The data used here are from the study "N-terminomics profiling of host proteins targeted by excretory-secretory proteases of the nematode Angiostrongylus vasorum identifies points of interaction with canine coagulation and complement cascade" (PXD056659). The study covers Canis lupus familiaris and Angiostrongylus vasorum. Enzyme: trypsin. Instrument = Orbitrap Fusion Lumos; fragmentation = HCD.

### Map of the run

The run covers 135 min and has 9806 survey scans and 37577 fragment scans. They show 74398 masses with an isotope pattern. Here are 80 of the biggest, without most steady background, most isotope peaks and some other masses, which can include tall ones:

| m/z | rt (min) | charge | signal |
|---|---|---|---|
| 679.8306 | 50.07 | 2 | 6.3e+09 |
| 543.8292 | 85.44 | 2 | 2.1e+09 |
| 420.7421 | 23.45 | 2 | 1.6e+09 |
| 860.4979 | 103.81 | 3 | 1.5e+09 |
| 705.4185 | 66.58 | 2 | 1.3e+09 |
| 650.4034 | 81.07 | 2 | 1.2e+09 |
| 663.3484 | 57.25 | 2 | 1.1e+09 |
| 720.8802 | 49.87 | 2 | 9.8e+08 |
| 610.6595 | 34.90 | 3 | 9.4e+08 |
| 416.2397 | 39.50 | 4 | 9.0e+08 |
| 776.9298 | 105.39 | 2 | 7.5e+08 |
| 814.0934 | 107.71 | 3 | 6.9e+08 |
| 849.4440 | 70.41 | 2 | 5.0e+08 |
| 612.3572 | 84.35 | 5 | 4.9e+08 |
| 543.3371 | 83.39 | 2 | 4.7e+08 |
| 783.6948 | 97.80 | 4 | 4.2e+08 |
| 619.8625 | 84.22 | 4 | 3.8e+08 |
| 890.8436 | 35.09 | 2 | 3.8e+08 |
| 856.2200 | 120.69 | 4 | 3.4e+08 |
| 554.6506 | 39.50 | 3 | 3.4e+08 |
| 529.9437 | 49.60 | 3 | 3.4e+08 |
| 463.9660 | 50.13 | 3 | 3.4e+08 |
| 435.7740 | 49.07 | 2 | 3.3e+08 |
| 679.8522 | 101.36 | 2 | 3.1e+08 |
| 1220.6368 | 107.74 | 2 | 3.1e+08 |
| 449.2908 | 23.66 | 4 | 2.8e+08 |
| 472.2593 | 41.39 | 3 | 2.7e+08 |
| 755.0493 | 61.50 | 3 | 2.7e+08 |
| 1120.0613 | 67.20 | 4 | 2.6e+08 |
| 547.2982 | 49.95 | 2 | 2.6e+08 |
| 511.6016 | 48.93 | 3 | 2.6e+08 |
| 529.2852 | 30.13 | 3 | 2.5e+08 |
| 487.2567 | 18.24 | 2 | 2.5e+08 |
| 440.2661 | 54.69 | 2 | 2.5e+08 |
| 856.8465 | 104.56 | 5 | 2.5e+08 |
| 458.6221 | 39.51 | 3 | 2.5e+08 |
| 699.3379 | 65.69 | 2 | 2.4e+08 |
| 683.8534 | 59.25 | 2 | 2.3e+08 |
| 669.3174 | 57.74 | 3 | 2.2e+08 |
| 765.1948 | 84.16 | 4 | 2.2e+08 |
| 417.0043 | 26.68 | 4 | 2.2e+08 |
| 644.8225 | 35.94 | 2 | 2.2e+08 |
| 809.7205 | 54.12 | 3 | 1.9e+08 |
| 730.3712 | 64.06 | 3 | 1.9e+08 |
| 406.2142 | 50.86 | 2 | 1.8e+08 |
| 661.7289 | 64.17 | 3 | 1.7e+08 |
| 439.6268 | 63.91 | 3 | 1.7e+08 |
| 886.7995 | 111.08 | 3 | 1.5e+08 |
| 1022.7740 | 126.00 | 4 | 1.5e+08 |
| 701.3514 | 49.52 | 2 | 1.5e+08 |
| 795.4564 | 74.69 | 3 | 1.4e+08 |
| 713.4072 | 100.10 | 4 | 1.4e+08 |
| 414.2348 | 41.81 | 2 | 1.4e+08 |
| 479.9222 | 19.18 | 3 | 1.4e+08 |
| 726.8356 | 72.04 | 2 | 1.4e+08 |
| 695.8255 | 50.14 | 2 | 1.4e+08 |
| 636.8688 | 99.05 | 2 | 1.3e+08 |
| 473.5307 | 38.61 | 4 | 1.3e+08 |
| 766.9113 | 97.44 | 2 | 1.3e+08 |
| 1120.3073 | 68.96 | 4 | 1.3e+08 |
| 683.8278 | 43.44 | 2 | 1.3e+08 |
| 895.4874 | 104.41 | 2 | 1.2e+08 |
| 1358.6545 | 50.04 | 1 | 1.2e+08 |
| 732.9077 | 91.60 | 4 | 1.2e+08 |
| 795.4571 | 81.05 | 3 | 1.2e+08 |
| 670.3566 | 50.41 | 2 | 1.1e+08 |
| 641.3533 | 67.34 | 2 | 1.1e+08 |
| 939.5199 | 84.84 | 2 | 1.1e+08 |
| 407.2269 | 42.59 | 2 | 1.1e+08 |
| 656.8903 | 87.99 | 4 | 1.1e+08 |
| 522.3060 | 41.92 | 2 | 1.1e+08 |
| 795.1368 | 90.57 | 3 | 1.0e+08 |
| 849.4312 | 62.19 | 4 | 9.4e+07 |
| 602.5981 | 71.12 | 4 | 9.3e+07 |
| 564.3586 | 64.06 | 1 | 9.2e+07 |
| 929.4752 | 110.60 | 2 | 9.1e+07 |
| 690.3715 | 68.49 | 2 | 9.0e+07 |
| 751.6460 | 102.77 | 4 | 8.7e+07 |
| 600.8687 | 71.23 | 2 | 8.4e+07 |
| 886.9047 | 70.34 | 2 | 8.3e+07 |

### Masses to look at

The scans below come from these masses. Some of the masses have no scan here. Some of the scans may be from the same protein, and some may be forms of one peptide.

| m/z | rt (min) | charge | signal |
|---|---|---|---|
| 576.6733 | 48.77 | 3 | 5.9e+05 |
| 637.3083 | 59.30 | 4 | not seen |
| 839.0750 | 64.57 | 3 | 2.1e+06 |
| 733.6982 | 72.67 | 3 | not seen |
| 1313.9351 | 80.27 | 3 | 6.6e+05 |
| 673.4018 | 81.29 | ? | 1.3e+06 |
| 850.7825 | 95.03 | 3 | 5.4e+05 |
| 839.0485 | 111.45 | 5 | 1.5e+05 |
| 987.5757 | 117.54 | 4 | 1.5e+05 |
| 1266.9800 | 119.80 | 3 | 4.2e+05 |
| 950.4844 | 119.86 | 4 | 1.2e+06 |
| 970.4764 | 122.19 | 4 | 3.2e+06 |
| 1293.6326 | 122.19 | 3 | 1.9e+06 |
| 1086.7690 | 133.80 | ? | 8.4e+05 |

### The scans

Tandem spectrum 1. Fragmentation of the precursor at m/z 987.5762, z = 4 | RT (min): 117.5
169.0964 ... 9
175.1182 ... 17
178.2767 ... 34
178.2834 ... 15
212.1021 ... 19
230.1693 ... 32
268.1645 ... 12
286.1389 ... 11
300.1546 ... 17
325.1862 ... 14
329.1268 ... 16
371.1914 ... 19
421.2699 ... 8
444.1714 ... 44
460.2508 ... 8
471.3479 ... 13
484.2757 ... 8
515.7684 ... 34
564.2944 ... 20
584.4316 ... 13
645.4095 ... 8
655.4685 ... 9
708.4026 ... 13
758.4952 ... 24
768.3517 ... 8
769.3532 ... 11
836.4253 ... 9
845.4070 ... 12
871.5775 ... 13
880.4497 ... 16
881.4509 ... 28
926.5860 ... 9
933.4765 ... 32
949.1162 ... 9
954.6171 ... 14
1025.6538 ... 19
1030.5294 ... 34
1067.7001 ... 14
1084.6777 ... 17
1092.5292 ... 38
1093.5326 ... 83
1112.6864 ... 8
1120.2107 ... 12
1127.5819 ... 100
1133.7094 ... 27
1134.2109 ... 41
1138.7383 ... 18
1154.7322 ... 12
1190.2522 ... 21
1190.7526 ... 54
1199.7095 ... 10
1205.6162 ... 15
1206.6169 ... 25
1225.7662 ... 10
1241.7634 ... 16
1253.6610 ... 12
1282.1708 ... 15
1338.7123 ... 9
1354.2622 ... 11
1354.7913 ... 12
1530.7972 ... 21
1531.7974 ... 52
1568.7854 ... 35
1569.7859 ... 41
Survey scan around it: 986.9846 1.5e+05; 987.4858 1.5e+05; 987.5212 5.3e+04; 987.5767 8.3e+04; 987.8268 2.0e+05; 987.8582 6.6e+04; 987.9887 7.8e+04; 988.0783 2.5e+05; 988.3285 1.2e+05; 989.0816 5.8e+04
Candidates, best first:
1. ADIALLK(+229.16)LSSPAVITSK(+229.16)VIPAC(+57.02)LPPPNYVVADR (probable)
Source protein: Plasminogen (PLG, A0A8C0N481, Canis lupus)
Peak labels: 175.1182 is y1; 230.1693 is whole tag; 268.1645 is int PAV; 286.1389 is int VAD; 300.1546 is b3; 329.1268 is int PAC(+57.02); 371.1914 is b4; 460.2508 is y4; 484.2757 is b5; 515.7684 is y9++; 564.2944 is y10++; 584.4316 is int LLK(+229.16); 645.4095 is int K(+229.16)LSS; 655.4685 is int ALLK(+229.16); 836.4253 is y7; 933.4765 is y8; 954.6171 is b7; 1030.5294 is y9; 1067.7001 is b8; 1127.5819 is y10; 1133.7094 is b18++; 1134.2109 is b18++ isotope; 1154.7322 is b9; 1190.2522 is b19++; 1190.7526 is b19++ isotope; 1241.7634 is b10; 1568.7854 is y14; 1569.7859 is y14 isotope

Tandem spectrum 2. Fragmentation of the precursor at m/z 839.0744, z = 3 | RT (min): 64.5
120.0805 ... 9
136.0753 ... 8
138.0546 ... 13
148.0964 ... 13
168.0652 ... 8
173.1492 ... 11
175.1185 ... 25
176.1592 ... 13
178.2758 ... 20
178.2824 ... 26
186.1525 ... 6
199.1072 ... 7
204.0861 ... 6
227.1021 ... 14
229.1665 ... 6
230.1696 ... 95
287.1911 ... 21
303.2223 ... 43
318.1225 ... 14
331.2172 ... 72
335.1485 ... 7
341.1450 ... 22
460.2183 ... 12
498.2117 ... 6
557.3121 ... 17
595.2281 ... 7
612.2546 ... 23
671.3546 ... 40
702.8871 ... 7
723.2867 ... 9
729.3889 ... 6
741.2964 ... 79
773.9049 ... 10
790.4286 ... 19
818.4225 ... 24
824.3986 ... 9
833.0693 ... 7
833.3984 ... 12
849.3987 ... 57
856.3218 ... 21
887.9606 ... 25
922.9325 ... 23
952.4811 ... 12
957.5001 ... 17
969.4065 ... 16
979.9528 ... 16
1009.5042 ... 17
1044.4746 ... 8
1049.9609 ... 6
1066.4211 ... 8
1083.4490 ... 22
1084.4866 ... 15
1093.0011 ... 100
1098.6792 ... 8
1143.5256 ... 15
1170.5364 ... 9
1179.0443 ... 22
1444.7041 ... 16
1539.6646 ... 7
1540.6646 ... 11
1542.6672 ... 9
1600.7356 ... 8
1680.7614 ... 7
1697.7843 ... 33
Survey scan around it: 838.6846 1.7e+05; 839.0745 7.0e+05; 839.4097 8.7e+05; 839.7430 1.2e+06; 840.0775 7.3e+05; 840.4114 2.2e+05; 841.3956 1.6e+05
Candidates, best first:
1. (+229.16)-TPENFPC(+57.02)K(+229.16)NLDENYC(+57.02)R (confident)
Source protein: Plasminogen (PLG, A0A8C0N481, Canis lupus)
Peak labels: 120.0805 is immonium F; 136.0753 is immonium Y; 175.1185 is y1; 199.1072 is int PE-CO; 227.1021 is int PE; 230.1696 is whole tag; 303.2223 is a1; 318.1225 is y2-NH3; 331.2172 is b1; 335.1485 is y2; 341.1450 is int PEN; 498.2117 is y3; 557.3121 is b3; 595.2281 is y4-NH3; 612.2546 is y4; 671.3546 is b4; 723.2867 is y5-H2O; 729.3889 is int PC(+57.02)K(+229.16)N; 741.2964 is y5; 773.9049 is b9++; 790.4286 is a5; 818.4225 is b5; 833.0693 is p-H2O+++; 833.3984 is p-NH3+++; 849.3987 is y11++; 856.3218 is y6; 887.9606 is b11++; 922.9325 is y12++; 952.4811 is b12++; 957.5001 is int PC(+57.02)K(+229.16)NLD; 969.4065 is y7; 979.9528 is y13++; 1009.5042 is b13++; 1044.4746 is y14++; 1066.4211 is y8-NH3; 1083.4490 is y8; 1084.4866 is y15-NH3++; 1093.0011 is y15++; 1600.7356 is y10; 1680.7614 is y11-NH3; 1697.7843 is y11

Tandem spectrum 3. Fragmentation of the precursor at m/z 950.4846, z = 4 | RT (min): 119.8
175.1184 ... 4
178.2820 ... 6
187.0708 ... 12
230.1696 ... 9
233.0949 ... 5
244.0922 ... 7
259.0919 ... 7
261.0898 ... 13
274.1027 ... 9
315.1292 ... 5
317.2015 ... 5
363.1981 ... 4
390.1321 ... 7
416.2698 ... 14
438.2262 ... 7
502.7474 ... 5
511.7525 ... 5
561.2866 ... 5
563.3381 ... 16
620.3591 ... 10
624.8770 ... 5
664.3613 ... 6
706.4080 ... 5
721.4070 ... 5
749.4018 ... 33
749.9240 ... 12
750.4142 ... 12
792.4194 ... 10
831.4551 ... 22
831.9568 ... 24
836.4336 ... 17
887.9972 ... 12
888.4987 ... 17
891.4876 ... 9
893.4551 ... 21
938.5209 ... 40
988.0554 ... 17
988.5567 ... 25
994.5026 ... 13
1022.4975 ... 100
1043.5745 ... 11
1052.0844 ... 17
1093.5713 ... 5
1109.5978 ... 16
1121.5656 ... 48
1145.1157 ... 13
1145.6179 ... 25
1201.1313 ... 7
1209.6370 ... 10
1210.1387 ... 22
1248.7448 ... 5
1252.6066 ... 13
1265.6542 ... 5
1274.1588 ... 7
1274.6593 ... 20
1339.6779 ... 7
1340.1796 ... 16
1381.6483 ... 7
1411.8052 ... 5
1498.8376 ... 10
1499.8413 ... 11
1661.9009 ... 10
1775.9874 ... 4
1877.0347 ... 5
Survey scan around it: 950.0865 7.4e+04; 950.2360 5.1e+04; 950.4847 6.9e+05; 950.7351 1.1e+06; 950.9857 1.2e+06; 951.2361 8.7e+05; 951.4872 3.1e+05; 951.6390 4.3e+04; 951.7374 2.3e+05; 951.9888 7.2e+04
Candidates, best first:
1. (+229.16)-SVFGESGEVMEEADQVTLYSYK(+229.16)VQSTITSR (confident)
Source protein: Inter-alpha-trypsin inhibitor heavy chain 2 (ITIH2, A0A8C0LRI0, Canis lupus)
Peak labels: 175.1184 is y1; 187.0708 is int GE; 230.1696 is whole tag; 233.0949 is int ME-CO; 244.0922 is int DQ; 259.0919 is int EE; 261.0898 is int ME; 274.1027 is int GES; 315.1292 is int ADQ; 317.2015 is b1; 363.1981 is y3; 390.1321 is int MEE; 416.2698 is b2; 563.3381 is b3; 620.3591 is b4; 624.8770 is y9++; 664.3613 is y6; 706.4080 is y10++; 721.4070 is a5; 749.4018 is b5; 749.9240 is y11++; 792.4194 is y7; 831.4551 is y12++; 831.9568 is y12++ isotope; 836.4336 is b6; 887.9972 is y13++; 888.4987 is y13++ isotope; 891.4876 is y8; 893.4551 is b7; 938.5209 is y14++; 988.0554 is y15++; 988.5567 is y15++ isotope; 994.5026 is a8; 1022.4975 is b8; 1043.5745 is y16-NH3++; 1052.0844 is y16++; 1093.5713 is a9; 1109.5978 is y17++; 1121.5656 is b9; 1145.1157 is y18++; 1145.6179 is y18++ isotope; 1201.1313 is y19-NH3++; 1209.6370 is y19++; 1210.1387 is y19++ isotope; 1248.7448 is y9; 1252.6066 is b10; 1265.6542 is y20-NH3++; 1274.1588 is y20++; 1274.6593 is y20++ isotope; 1339.6779 is y21++; 1340.1796 is y21++ isotope; 1381.6483 is b11; 1411.8052 is y10; 1498.8376 is y11; 1499.8413 is y11 isotope; 1661.9009 is y12

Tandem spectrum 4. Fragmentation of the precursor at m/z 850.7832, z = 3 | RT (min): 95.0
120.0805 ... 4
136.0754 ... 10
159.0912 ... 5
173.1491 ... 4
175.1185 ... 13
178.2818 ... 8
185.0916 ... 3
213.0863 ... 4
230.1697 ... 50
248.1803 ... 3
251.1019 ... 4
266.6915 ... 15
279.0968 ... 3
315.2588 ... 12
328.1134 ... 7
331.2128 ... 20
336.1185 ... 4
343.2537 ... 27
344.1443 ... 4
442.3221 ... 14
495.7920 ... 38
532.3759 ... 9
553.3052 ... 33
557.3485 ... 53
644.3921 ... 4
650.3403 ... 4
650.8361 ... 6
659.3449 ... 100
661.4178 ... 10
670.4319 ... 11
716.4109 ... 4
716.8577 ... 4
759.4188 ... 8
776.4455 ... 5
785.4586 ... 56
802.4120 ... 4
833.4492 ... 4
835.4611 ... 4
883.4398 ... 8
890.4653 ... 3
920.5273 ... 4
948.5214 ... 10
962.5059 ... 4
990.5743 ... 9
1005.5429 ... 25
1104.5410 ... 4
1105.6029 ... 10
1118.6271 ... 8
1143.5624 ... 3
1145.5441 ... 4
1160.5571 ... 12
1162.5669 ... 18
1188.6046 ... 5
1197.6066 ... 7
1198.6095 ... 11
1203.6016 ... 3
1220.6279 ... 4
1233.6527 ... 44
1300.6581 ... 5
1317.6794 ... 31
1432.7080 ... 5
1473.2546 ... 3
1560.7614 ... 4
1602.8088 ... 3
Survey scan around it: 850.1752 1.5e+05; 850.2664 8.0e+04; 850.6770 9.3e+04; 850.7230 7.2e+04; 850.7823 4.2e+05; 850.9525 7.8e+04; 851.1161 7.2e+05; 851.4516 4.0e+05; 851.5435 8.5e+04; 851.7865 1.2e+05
Candidates, best first:
1. (+229.16)-IVDIDYGLDPDDTLDEK(+229.16)R (confident)
Source protein: Transthyretin-like family protein (A0A0K0DMY2, Angiostrongylus cantonensis)
Peak labels: 136.0754 is immonium Y; 175.1185 is y1; 185.0916 is int DP-CO; 213.0863 is int DP; 230.1697 is whole tag; 251.1019 is int DY-CO; 266.6915 is y2++; 279.0968 is int DY; 315.2588 is a1; 328.1134 is int DPD; 331.2128 is y3++; 336.1185 is int DYG; 343.2537 is b1; 344.1443 is int DID; 442.3221 is b2; 495.7920 is y6++; 532.3759 is y2; 553.3052 is y7++; 557.3485 is b3; 644.3921 is y3-NH3; 650.3403 is y9-H2O++; 650.8361 is y9-NH3++; 659.3449 is y9++; 661.4178 is y3; 670.4319 is b4; 716.8577 is y10++; 759.4188 is y4-NH3; 776.4455 is y4; 785.4586 is b5; 883.4398 is y13++; 920.5273 is a6; 948.5214 is b6; 990.5743 is y6; 1005.5429 is b7; 1104.5410 is y17++; 1105.6029 is y7; 1118.6271 is b8; 1188.6046 is b17++; 1203.6016 is y8-NH3; 1220.6279 is y8; 1233.6527 is b9; 1300.6581 is y9-NH3; 1317.6794 is y9; 1432.7080 is y10; 1560.7614 is b12; 1602.8088 is y12

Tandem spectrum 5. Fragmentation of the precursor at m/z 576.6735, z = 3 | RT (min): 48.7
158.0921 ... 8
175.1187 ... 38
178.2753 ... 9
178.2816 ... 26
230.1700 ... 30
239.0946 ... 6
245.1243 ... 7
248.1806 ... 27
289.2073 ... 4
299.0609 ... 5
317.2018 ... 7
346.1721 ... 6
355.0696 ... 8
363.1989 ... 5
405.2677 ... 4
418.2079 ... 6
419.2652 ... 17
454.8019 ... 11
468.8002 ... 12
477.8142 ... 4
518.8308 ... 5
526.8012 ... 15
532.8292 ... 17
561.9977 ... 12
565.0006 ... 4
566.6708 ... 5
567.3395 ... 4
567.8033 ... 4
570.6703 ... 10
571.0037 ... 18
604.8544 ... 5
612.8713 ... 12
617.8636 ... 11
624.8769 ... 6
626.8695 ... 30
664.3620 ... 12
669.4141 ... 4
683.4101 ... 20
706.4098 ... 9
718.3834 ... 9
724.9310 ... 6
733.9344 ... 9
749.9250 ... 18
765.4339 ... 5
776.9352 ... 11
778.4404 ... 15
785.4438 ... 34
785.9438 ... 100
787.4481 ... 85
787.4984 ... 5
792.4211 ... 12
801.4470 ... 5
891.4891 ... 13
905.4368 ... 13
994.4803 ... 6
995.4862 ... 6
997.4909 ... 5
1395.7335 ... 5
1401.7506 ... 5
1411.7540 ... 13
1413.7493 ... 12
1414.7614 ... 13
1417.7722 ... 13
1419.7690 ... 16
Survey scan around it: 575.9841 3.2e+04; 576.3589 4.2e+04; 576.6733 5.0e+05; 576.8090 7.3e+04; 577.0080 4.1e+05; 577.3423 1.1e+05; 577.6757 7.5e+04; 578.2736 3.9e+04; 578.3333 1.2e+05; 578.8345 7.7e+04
Compared with scan 3, the neutral mass is about 2070.91 Da lighter. Recurring here: scan 3's b1, y1, y3, y6, y7, y8, y9++ and y10++.
Candidates, best first:
1. (+229.16)-SYK(+229.16)VQSTITSR (confident)
Source protein: Inter-alpha-trypsin inhibitor heavy chain 2 (ITIH2, A0A8C0LRI0, Canis lupus)
Peak labels: 158.0921 is y1-NH3; 175.1187 is y1; 230.1700 is whole tag; 245.1243 is y2-NH3; 289.2073 is a1; 317.2018 is b1; 346.1721 is y3-NH3; 363.1989 is y3; 419.2652 is b3++; 468.8002 is b4++; 532.8292 is b5++; 567.3395 is b6-H2O++; 570.6703 is p-H2O+++; 571.0037 is p-NH3+++; 617.8636 is b7-H2O++; 624.8769 is y9++; 626.8695 is b7++; 664.3620 is y6; 683.4101 is b8++; 706.4098 is y10++; 724.9310 is b9-H2O++; 733.9344 is b9++; 792.4211 is y7; 891.4891 is y8

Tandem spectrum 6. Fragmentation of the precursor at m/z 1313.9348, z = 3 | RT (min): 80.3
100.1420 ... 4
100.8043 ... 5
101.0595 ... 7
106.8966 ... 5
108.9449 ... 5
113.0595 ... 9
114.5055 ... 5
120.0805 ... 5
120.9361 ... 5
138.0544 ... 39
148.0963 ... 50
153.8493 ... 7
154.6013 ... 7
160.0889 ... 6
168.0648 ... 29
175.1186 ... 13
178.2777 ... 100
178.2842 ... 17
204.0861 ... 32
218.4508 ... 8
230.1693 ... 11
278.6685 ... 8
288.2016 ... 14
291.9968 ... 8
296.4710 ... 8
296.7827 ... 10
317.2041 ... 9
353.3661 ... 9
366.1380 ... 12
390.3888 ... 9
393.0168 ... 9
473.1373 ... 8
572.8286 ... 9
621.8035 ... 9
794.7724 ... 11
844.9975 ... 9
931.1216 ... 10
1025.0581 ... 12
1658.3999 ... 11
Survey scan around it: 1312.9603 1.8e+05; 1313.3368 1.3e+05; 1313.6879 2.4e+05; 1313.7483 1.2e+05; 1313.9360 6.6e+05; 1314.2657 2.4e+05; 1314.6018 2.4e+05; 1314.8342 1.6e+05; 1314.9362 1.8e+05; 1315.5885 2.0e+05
Candidates, best first: no confident match

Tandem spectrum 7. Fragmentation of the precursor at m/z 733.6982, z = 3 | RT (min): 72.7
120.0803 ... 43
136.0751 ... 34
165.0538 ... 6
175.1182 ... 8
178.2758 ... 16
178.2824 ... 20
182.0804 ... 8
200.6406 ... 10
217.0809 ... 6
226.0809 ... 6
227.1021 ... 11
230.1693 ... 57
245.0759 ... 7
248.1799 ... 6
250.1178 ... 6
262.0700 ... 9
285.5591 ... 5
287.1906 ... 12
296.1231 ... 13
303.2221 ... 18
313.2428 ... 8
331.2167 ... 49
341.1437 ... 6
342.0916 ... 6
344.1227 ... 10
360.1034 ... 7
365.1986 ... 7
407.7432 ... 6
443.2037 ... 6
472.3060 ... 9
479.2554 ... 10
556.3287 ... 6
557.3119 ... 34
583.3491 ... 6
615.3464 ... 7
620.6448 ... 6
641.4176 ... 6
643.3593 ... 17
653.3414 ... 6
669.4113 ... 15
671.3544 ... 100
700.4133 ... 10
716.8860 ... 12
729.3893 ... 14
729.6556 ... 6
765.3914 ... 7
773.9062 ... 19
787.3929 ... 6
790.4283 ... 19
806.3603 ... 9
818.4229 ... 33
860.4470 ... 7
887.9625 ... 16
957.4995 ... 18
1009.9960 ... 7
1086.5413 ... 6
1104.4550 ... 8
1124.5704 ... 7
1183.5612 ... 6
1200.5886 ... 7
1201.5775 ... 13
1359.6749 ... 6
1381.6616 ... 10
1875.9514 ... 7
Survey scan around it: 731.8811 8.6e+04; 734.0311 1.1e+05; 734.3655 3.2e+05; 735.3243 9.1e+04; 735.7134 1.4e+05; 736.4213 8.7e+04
Relative to scan 2, the neutral mass is about 316.13 Da lighter. Shared peaks include that scan's b1, b3, b4, b5, b9++ and b11++. Moved by the same mass: that scan's y3 to 182.0804 (y1 here), y4 to 296.1231 (y2 here), y11 to 1381.6616 (y9 here).
Candidates, best first:
1. (+229.16)-TPENFPC(+57.02)K(+229.16)NLDENY (confident)
Source protein: Plasminogen (PLG, A0A8C0N481, Canis lupus)
Peak labels: 120.0803 is immonium F; 136.0751 is immonium Y; 182.0804 is y1; 217.0809 is int DE-CO; 227.1021 is int PE; 230.1693 is whole tag; 245.0759 is int DE; 296.1231 is y2; 303.2221 is a1; 331.2167 is b1; 341.1437 is int PEN; 472.3060 is int K(+229.16)N; 557.3119 is b3; 615.3464 is int PC(+57.02)K(+229.16); 643.3593 is a4; 653.3414 is b4-H2O; 671.3544 is b4; 700.4133 is int K(+229.16)NLD; 716.8860 is b8++; 729.3893 is int PC(+57.02)K(+229.16)N; 765.3914 is b9-NH3++; 773.9062 is b9++; 790.4283 is a5; 818.4229 is b5; 887.9625 is b11++; 957.4995 is int PC(+57.02)K(+229.16)NLD; 1124.5704 is y7; 1381.6616 is y9

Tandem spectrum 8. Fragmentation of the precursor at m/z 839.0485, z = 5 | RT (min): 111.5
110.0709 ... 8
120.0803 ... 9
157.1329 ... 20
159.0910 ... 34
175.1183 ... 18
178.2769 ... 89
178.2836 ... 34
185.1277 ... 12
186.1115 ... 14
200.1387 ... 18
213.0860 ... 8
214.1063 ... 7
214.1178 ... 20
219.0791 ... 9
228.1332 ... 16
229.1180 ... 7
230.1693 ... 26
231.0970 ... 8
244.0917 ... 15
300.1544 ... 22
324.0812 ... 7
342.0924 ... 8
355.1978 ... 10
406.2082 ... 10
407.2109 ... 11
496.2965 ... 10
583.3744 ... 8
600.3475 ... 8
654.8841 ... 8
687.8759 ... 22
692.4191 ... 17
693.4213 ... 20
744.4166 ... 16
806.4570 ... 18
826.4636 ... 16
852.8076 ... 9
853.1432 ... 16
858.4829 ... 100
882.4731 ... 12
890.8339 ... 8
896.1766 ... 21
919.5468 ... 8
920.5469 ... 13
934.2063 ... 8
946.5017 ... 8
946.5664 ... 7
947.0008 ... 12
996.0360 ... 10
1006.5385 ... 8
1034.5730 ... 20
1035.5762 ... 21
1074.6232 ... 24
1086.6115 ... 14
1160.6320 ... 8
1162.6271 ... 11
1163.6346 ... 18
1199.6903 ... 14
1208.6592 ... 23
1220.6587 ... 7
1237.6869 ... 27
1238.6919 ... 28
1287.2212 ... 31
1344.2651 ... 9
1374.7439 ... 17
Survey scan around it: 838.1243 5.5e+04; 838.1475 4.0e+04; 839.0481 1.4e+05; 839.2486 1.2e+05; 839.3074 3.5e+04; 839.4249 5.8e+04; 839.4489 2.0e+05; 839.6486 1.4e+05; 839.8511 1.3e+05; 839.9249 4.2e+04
Candidates, best first:
1. ALDMENFQTEVNILPGAK(+229.16)VQFELHYQEVK(+229.16)WR (probable)
Source protein: Inter-alpha-trypsin inhibitor heavy chain 2 (ITIH2, A0A8C0LRI0, Canis lupus)
Peak labels: 110.0709 is immonium H; 120.0803 is immonium F; 157.1329 is a2; 159.0910 is immonium W; 175.1183 is y1; 185.1277 is b2; 200.1387 is int NI-CO; 213.0860 is int TE-H2O; 214.1178 is int VN; 228.1332 is int NI; 229.1180 is int LD; 230.1693 is whole tag; 231.0970 is int TE; 244.0917 is int EN; 300.1544 is b3; 583.3744 is int PGAK(+229.16); 687.8759 is y8++; 744.4166 is y9++; 858.4829 is y17+++; 882.4731 is y11++; 896.1766 is y18+++; 946.5017 is y12++; 946.5664 is y5; 947.0008 is y12++ isotope; 996.0360 is y13++; 1074.6232 is y6; 1220.6587 is y7-NH3; 1237.6869 is y7; 1238.6919 is y16++; 1287.2212 is y17++; 1374.7439 is y8

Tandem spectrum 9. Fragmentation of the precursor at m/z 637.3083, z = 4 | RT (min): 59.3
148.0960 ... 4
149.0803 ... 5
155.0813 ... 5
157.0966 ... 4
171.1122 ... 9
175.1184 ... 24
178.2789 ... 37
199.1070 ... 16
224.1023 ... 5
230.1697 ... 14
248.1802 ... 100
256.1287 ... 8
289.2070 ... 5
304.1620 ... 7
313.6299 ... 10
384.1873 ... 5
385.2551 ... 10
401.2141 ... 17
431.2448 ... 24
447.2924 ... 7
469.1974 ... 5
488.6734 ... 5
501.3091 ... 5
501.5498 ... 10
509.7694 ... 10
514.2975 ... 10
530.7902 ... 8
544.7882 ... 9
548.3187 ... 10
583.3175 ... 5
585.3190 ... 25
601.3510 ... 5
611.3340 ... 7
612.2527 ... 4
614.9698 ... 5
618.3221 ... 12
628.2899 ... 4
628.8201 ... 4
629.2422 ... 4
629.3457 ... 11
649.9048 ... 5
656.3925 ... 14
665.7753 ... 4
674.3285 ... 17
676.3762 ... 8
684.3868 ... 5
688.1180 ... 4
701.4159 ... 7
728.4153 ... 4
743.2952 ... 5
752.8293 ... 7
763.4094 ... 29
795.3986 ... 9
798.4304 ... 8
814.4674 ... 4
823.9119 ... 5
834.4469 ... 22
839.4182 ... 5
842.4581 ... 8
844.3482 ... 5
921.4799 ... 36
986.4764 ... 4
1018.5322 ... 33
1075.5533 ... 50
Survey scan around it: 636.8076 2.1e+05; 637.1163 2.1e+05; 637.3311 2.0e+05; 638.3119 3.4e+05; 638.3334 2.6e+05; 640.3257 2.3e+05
Candidates, best first:
1. HEK(+229.16)TPEHFPEAGLTMNYC(+57.02)R (probable)
Source protein: Plasminogen (PLG, A0A8C0N481, Canis lupus)
Peak labels: 175.1184 is y1; 230.1697 is whole tag; 544.7882 is b7++; 612.2527 is y4; 618.3221 is b8++; 743.2952 is y5; 795.3986 is b12++; 844.3482 is y6

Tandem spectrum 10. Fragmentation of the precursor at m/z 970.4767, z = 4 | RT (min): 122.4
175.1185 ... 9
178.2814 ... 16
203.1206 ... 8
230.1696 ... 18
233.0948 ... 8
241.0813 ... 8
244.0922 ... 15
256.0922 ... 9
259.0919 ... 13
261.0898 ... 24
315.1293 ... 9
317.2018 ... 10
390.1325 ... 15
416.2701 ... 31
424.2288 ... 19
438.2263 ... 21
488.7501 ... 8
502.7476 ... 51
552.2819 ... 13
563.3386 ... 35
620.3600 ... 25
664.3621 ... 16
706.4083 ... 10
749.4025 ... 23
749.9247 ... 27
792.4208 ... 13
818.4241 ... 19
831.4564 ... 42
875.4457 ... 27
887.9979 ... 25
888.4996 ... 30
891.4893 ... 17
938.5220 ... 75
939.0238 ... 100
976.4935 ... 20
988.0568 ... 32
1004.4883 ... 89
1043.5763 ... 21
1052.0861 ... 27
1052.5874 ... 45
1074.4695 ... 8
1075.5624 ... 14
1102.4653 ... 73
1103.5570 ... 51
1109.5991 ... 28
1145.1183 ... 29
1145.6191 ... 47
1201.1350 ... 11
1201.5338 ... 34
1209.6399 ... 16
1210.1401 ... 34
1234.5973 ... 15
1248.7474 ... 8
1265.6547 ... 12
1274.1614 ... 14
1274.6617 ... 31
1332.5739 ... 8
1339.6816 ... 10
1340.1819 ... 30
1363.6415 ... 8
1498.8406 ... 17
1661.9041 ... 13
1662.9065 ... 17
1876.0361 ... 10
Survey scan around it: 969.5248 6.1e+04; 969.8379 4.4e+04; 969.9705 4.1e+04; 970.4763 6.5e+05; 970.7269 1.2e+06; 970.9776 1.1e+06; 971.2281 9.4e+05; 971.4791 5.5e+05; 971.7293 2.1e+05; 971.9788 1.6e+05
Compared with scan 3, the neutral mass is about 79.97 Da heavier. Recurring here: scan 3's y14++, y15++, y16++, y17++, y18++, y19++, y20++ and y21++. Shifted by that mass: scan 3's b8 to 1102.4653, b9 to 1201.5338, b10 to 1332.5739.
Candidates, best first:
1. (+229.16)-SVFGES(+79.97)GEVMEEADQVTLYSYK(+229.16)VQSTITSR (confident)
Source protein: Inter-alpha-trypsin inhibitor heavy chain 2 (ITIH2, A0A8C0LRI0, Canis lupus)
Peak labels: 175.1185 is y1; 230.1696 is whole tag; 233.0948 is int ME-CO; 241.0813 is int EE-H2O; 244.0922 is int DQ; 259.0919 is int EE; 261.0898 is int ME; 315.1293 is int ADQ; 317.2018 is b1; 390.1325 is int MEE; 416.2701 is b2; 563.3386 is b3; 620.3600 is b4; 664.3621 is y6; 706.4083 is y10++; 749.4025 is b5; 749.9247 is y11++; 792.4208 is y7; 818.4241 is b6-H3PO4; 831.4564 is y12++; 875.4457 is b7-H3PO4; 887.9979 is y13++; 888.4996 is y13++ isotope; 891.4893 is y8; 938.5220 is y14++; 939.0238 is y14++ isotope; 988.0568 is y15++; 1004.4883 is b8-H3PO4; 1043.5763 is y16-NH3++; 1052.0861 is y16++; 1052.5874 is y16++ isotope; 1074.4695 is a8; 1102.4653 is b8; 1103.5570 is b9-H3PO4; 1109.5991 is y17++; 1145.1183 is y18++; 1145.6191 is y18++ isotope; 1201.1350 is y19-NH3++; 1201.5338 is b9; 1209.6399 is y19++; 1210.1401 is y19++ isotope; 1234.5973 is b10-H3PO4; 1248.7474 is y9; 1265.6547 is y20-NH3++; 1274.1614 is y20++; 1274.6617 is y20++ isotope; 1332.5739 is b10; 1339.6816 is y21++; 1340.1819 is y21++ isotope; 1363.6415 is b11-H3PO4; 1498.8406 is y11; 1661.9041 is y12; 1662.9065 is y12 isotope; 1876.0361 is y14

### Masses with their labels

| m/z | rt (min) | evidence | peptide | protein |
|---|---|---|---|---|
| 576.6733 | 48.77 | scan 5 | (+229.16)-SYK(+229.16)VQSTITSR | ITIH2 |
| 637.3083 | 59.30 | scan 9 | HEK(+229.16)TPEHFPEAGLTMNYC(+57.02)R | PLG |
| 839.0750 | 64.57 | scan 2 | (+229.16)-TPENFPC(+57.02)K(+229.16)NLDENYC(+57.02)R | PLG |
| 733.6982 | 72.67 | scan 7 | (+229.16)-TPENFPC(+57.02)K(+229.16)NLDENY | PLG |
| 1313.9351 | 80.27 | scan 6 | unknown | - |
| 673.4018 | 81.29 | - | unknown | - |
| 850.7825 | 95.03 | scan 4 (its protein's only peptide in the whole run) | (+229.16)-IVDIDYGLDPDDTLDEK(+229.16)R | Transthyretin-like family protein (A0A0K0DMY2) (rests on one peptide) |
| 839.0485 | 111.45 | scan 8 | ALDMENFQTEVNILPGAK(+229.16)VQFELHYQEVK(+229.16)WR | ITIH2 |
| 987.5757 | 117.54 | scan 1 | ADIALLK(+229.16)LSSPAVITSK(+229.16)VIPAC(+57.02)LPPPNYVVADR | PLG |
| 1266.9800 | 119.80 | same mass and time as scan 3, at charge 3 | (+229.16)-SVFGESGEVMEEADQVTLYSYK(+229.16)VQSTITSR | ITIH2 |
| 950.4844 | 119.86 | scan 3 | (+229.16)-SVFGESGEVMEEADQVTLYSYK(+229.16)VQSTITSR | ITIH2 |
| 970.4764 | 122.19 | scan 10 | (+229.16)-SVFGES(+79.97)GEVMEEADQVTLYSYK(+229.16)VQSTITSR | ITIH2 |
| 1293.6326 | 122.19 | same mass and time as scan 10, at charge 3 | (+229.16)-SVFGES(+79.97)GEVMEEADQVTLYSYK(+229.16)VQSTITSR | ITIH2 |
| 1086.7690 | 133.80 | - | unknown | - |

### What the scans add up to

- Scans 1, 2, 7 and 9: 4 peptides of Plasminogen (PLG, A0A8C0N481, Canis lupus). These scans cover residues 310-325, 411-429 and 666-698 of its 812 residues.
- Scans 3, 5, 8 and 10: 3 peptides of Inter-alpha-trypsin inhibitor heavy chain 2 (ITIH2, A0A8C0LRI0, Canis lupus). These scans cover residues 55-84 and 159-189 of its 946 residues.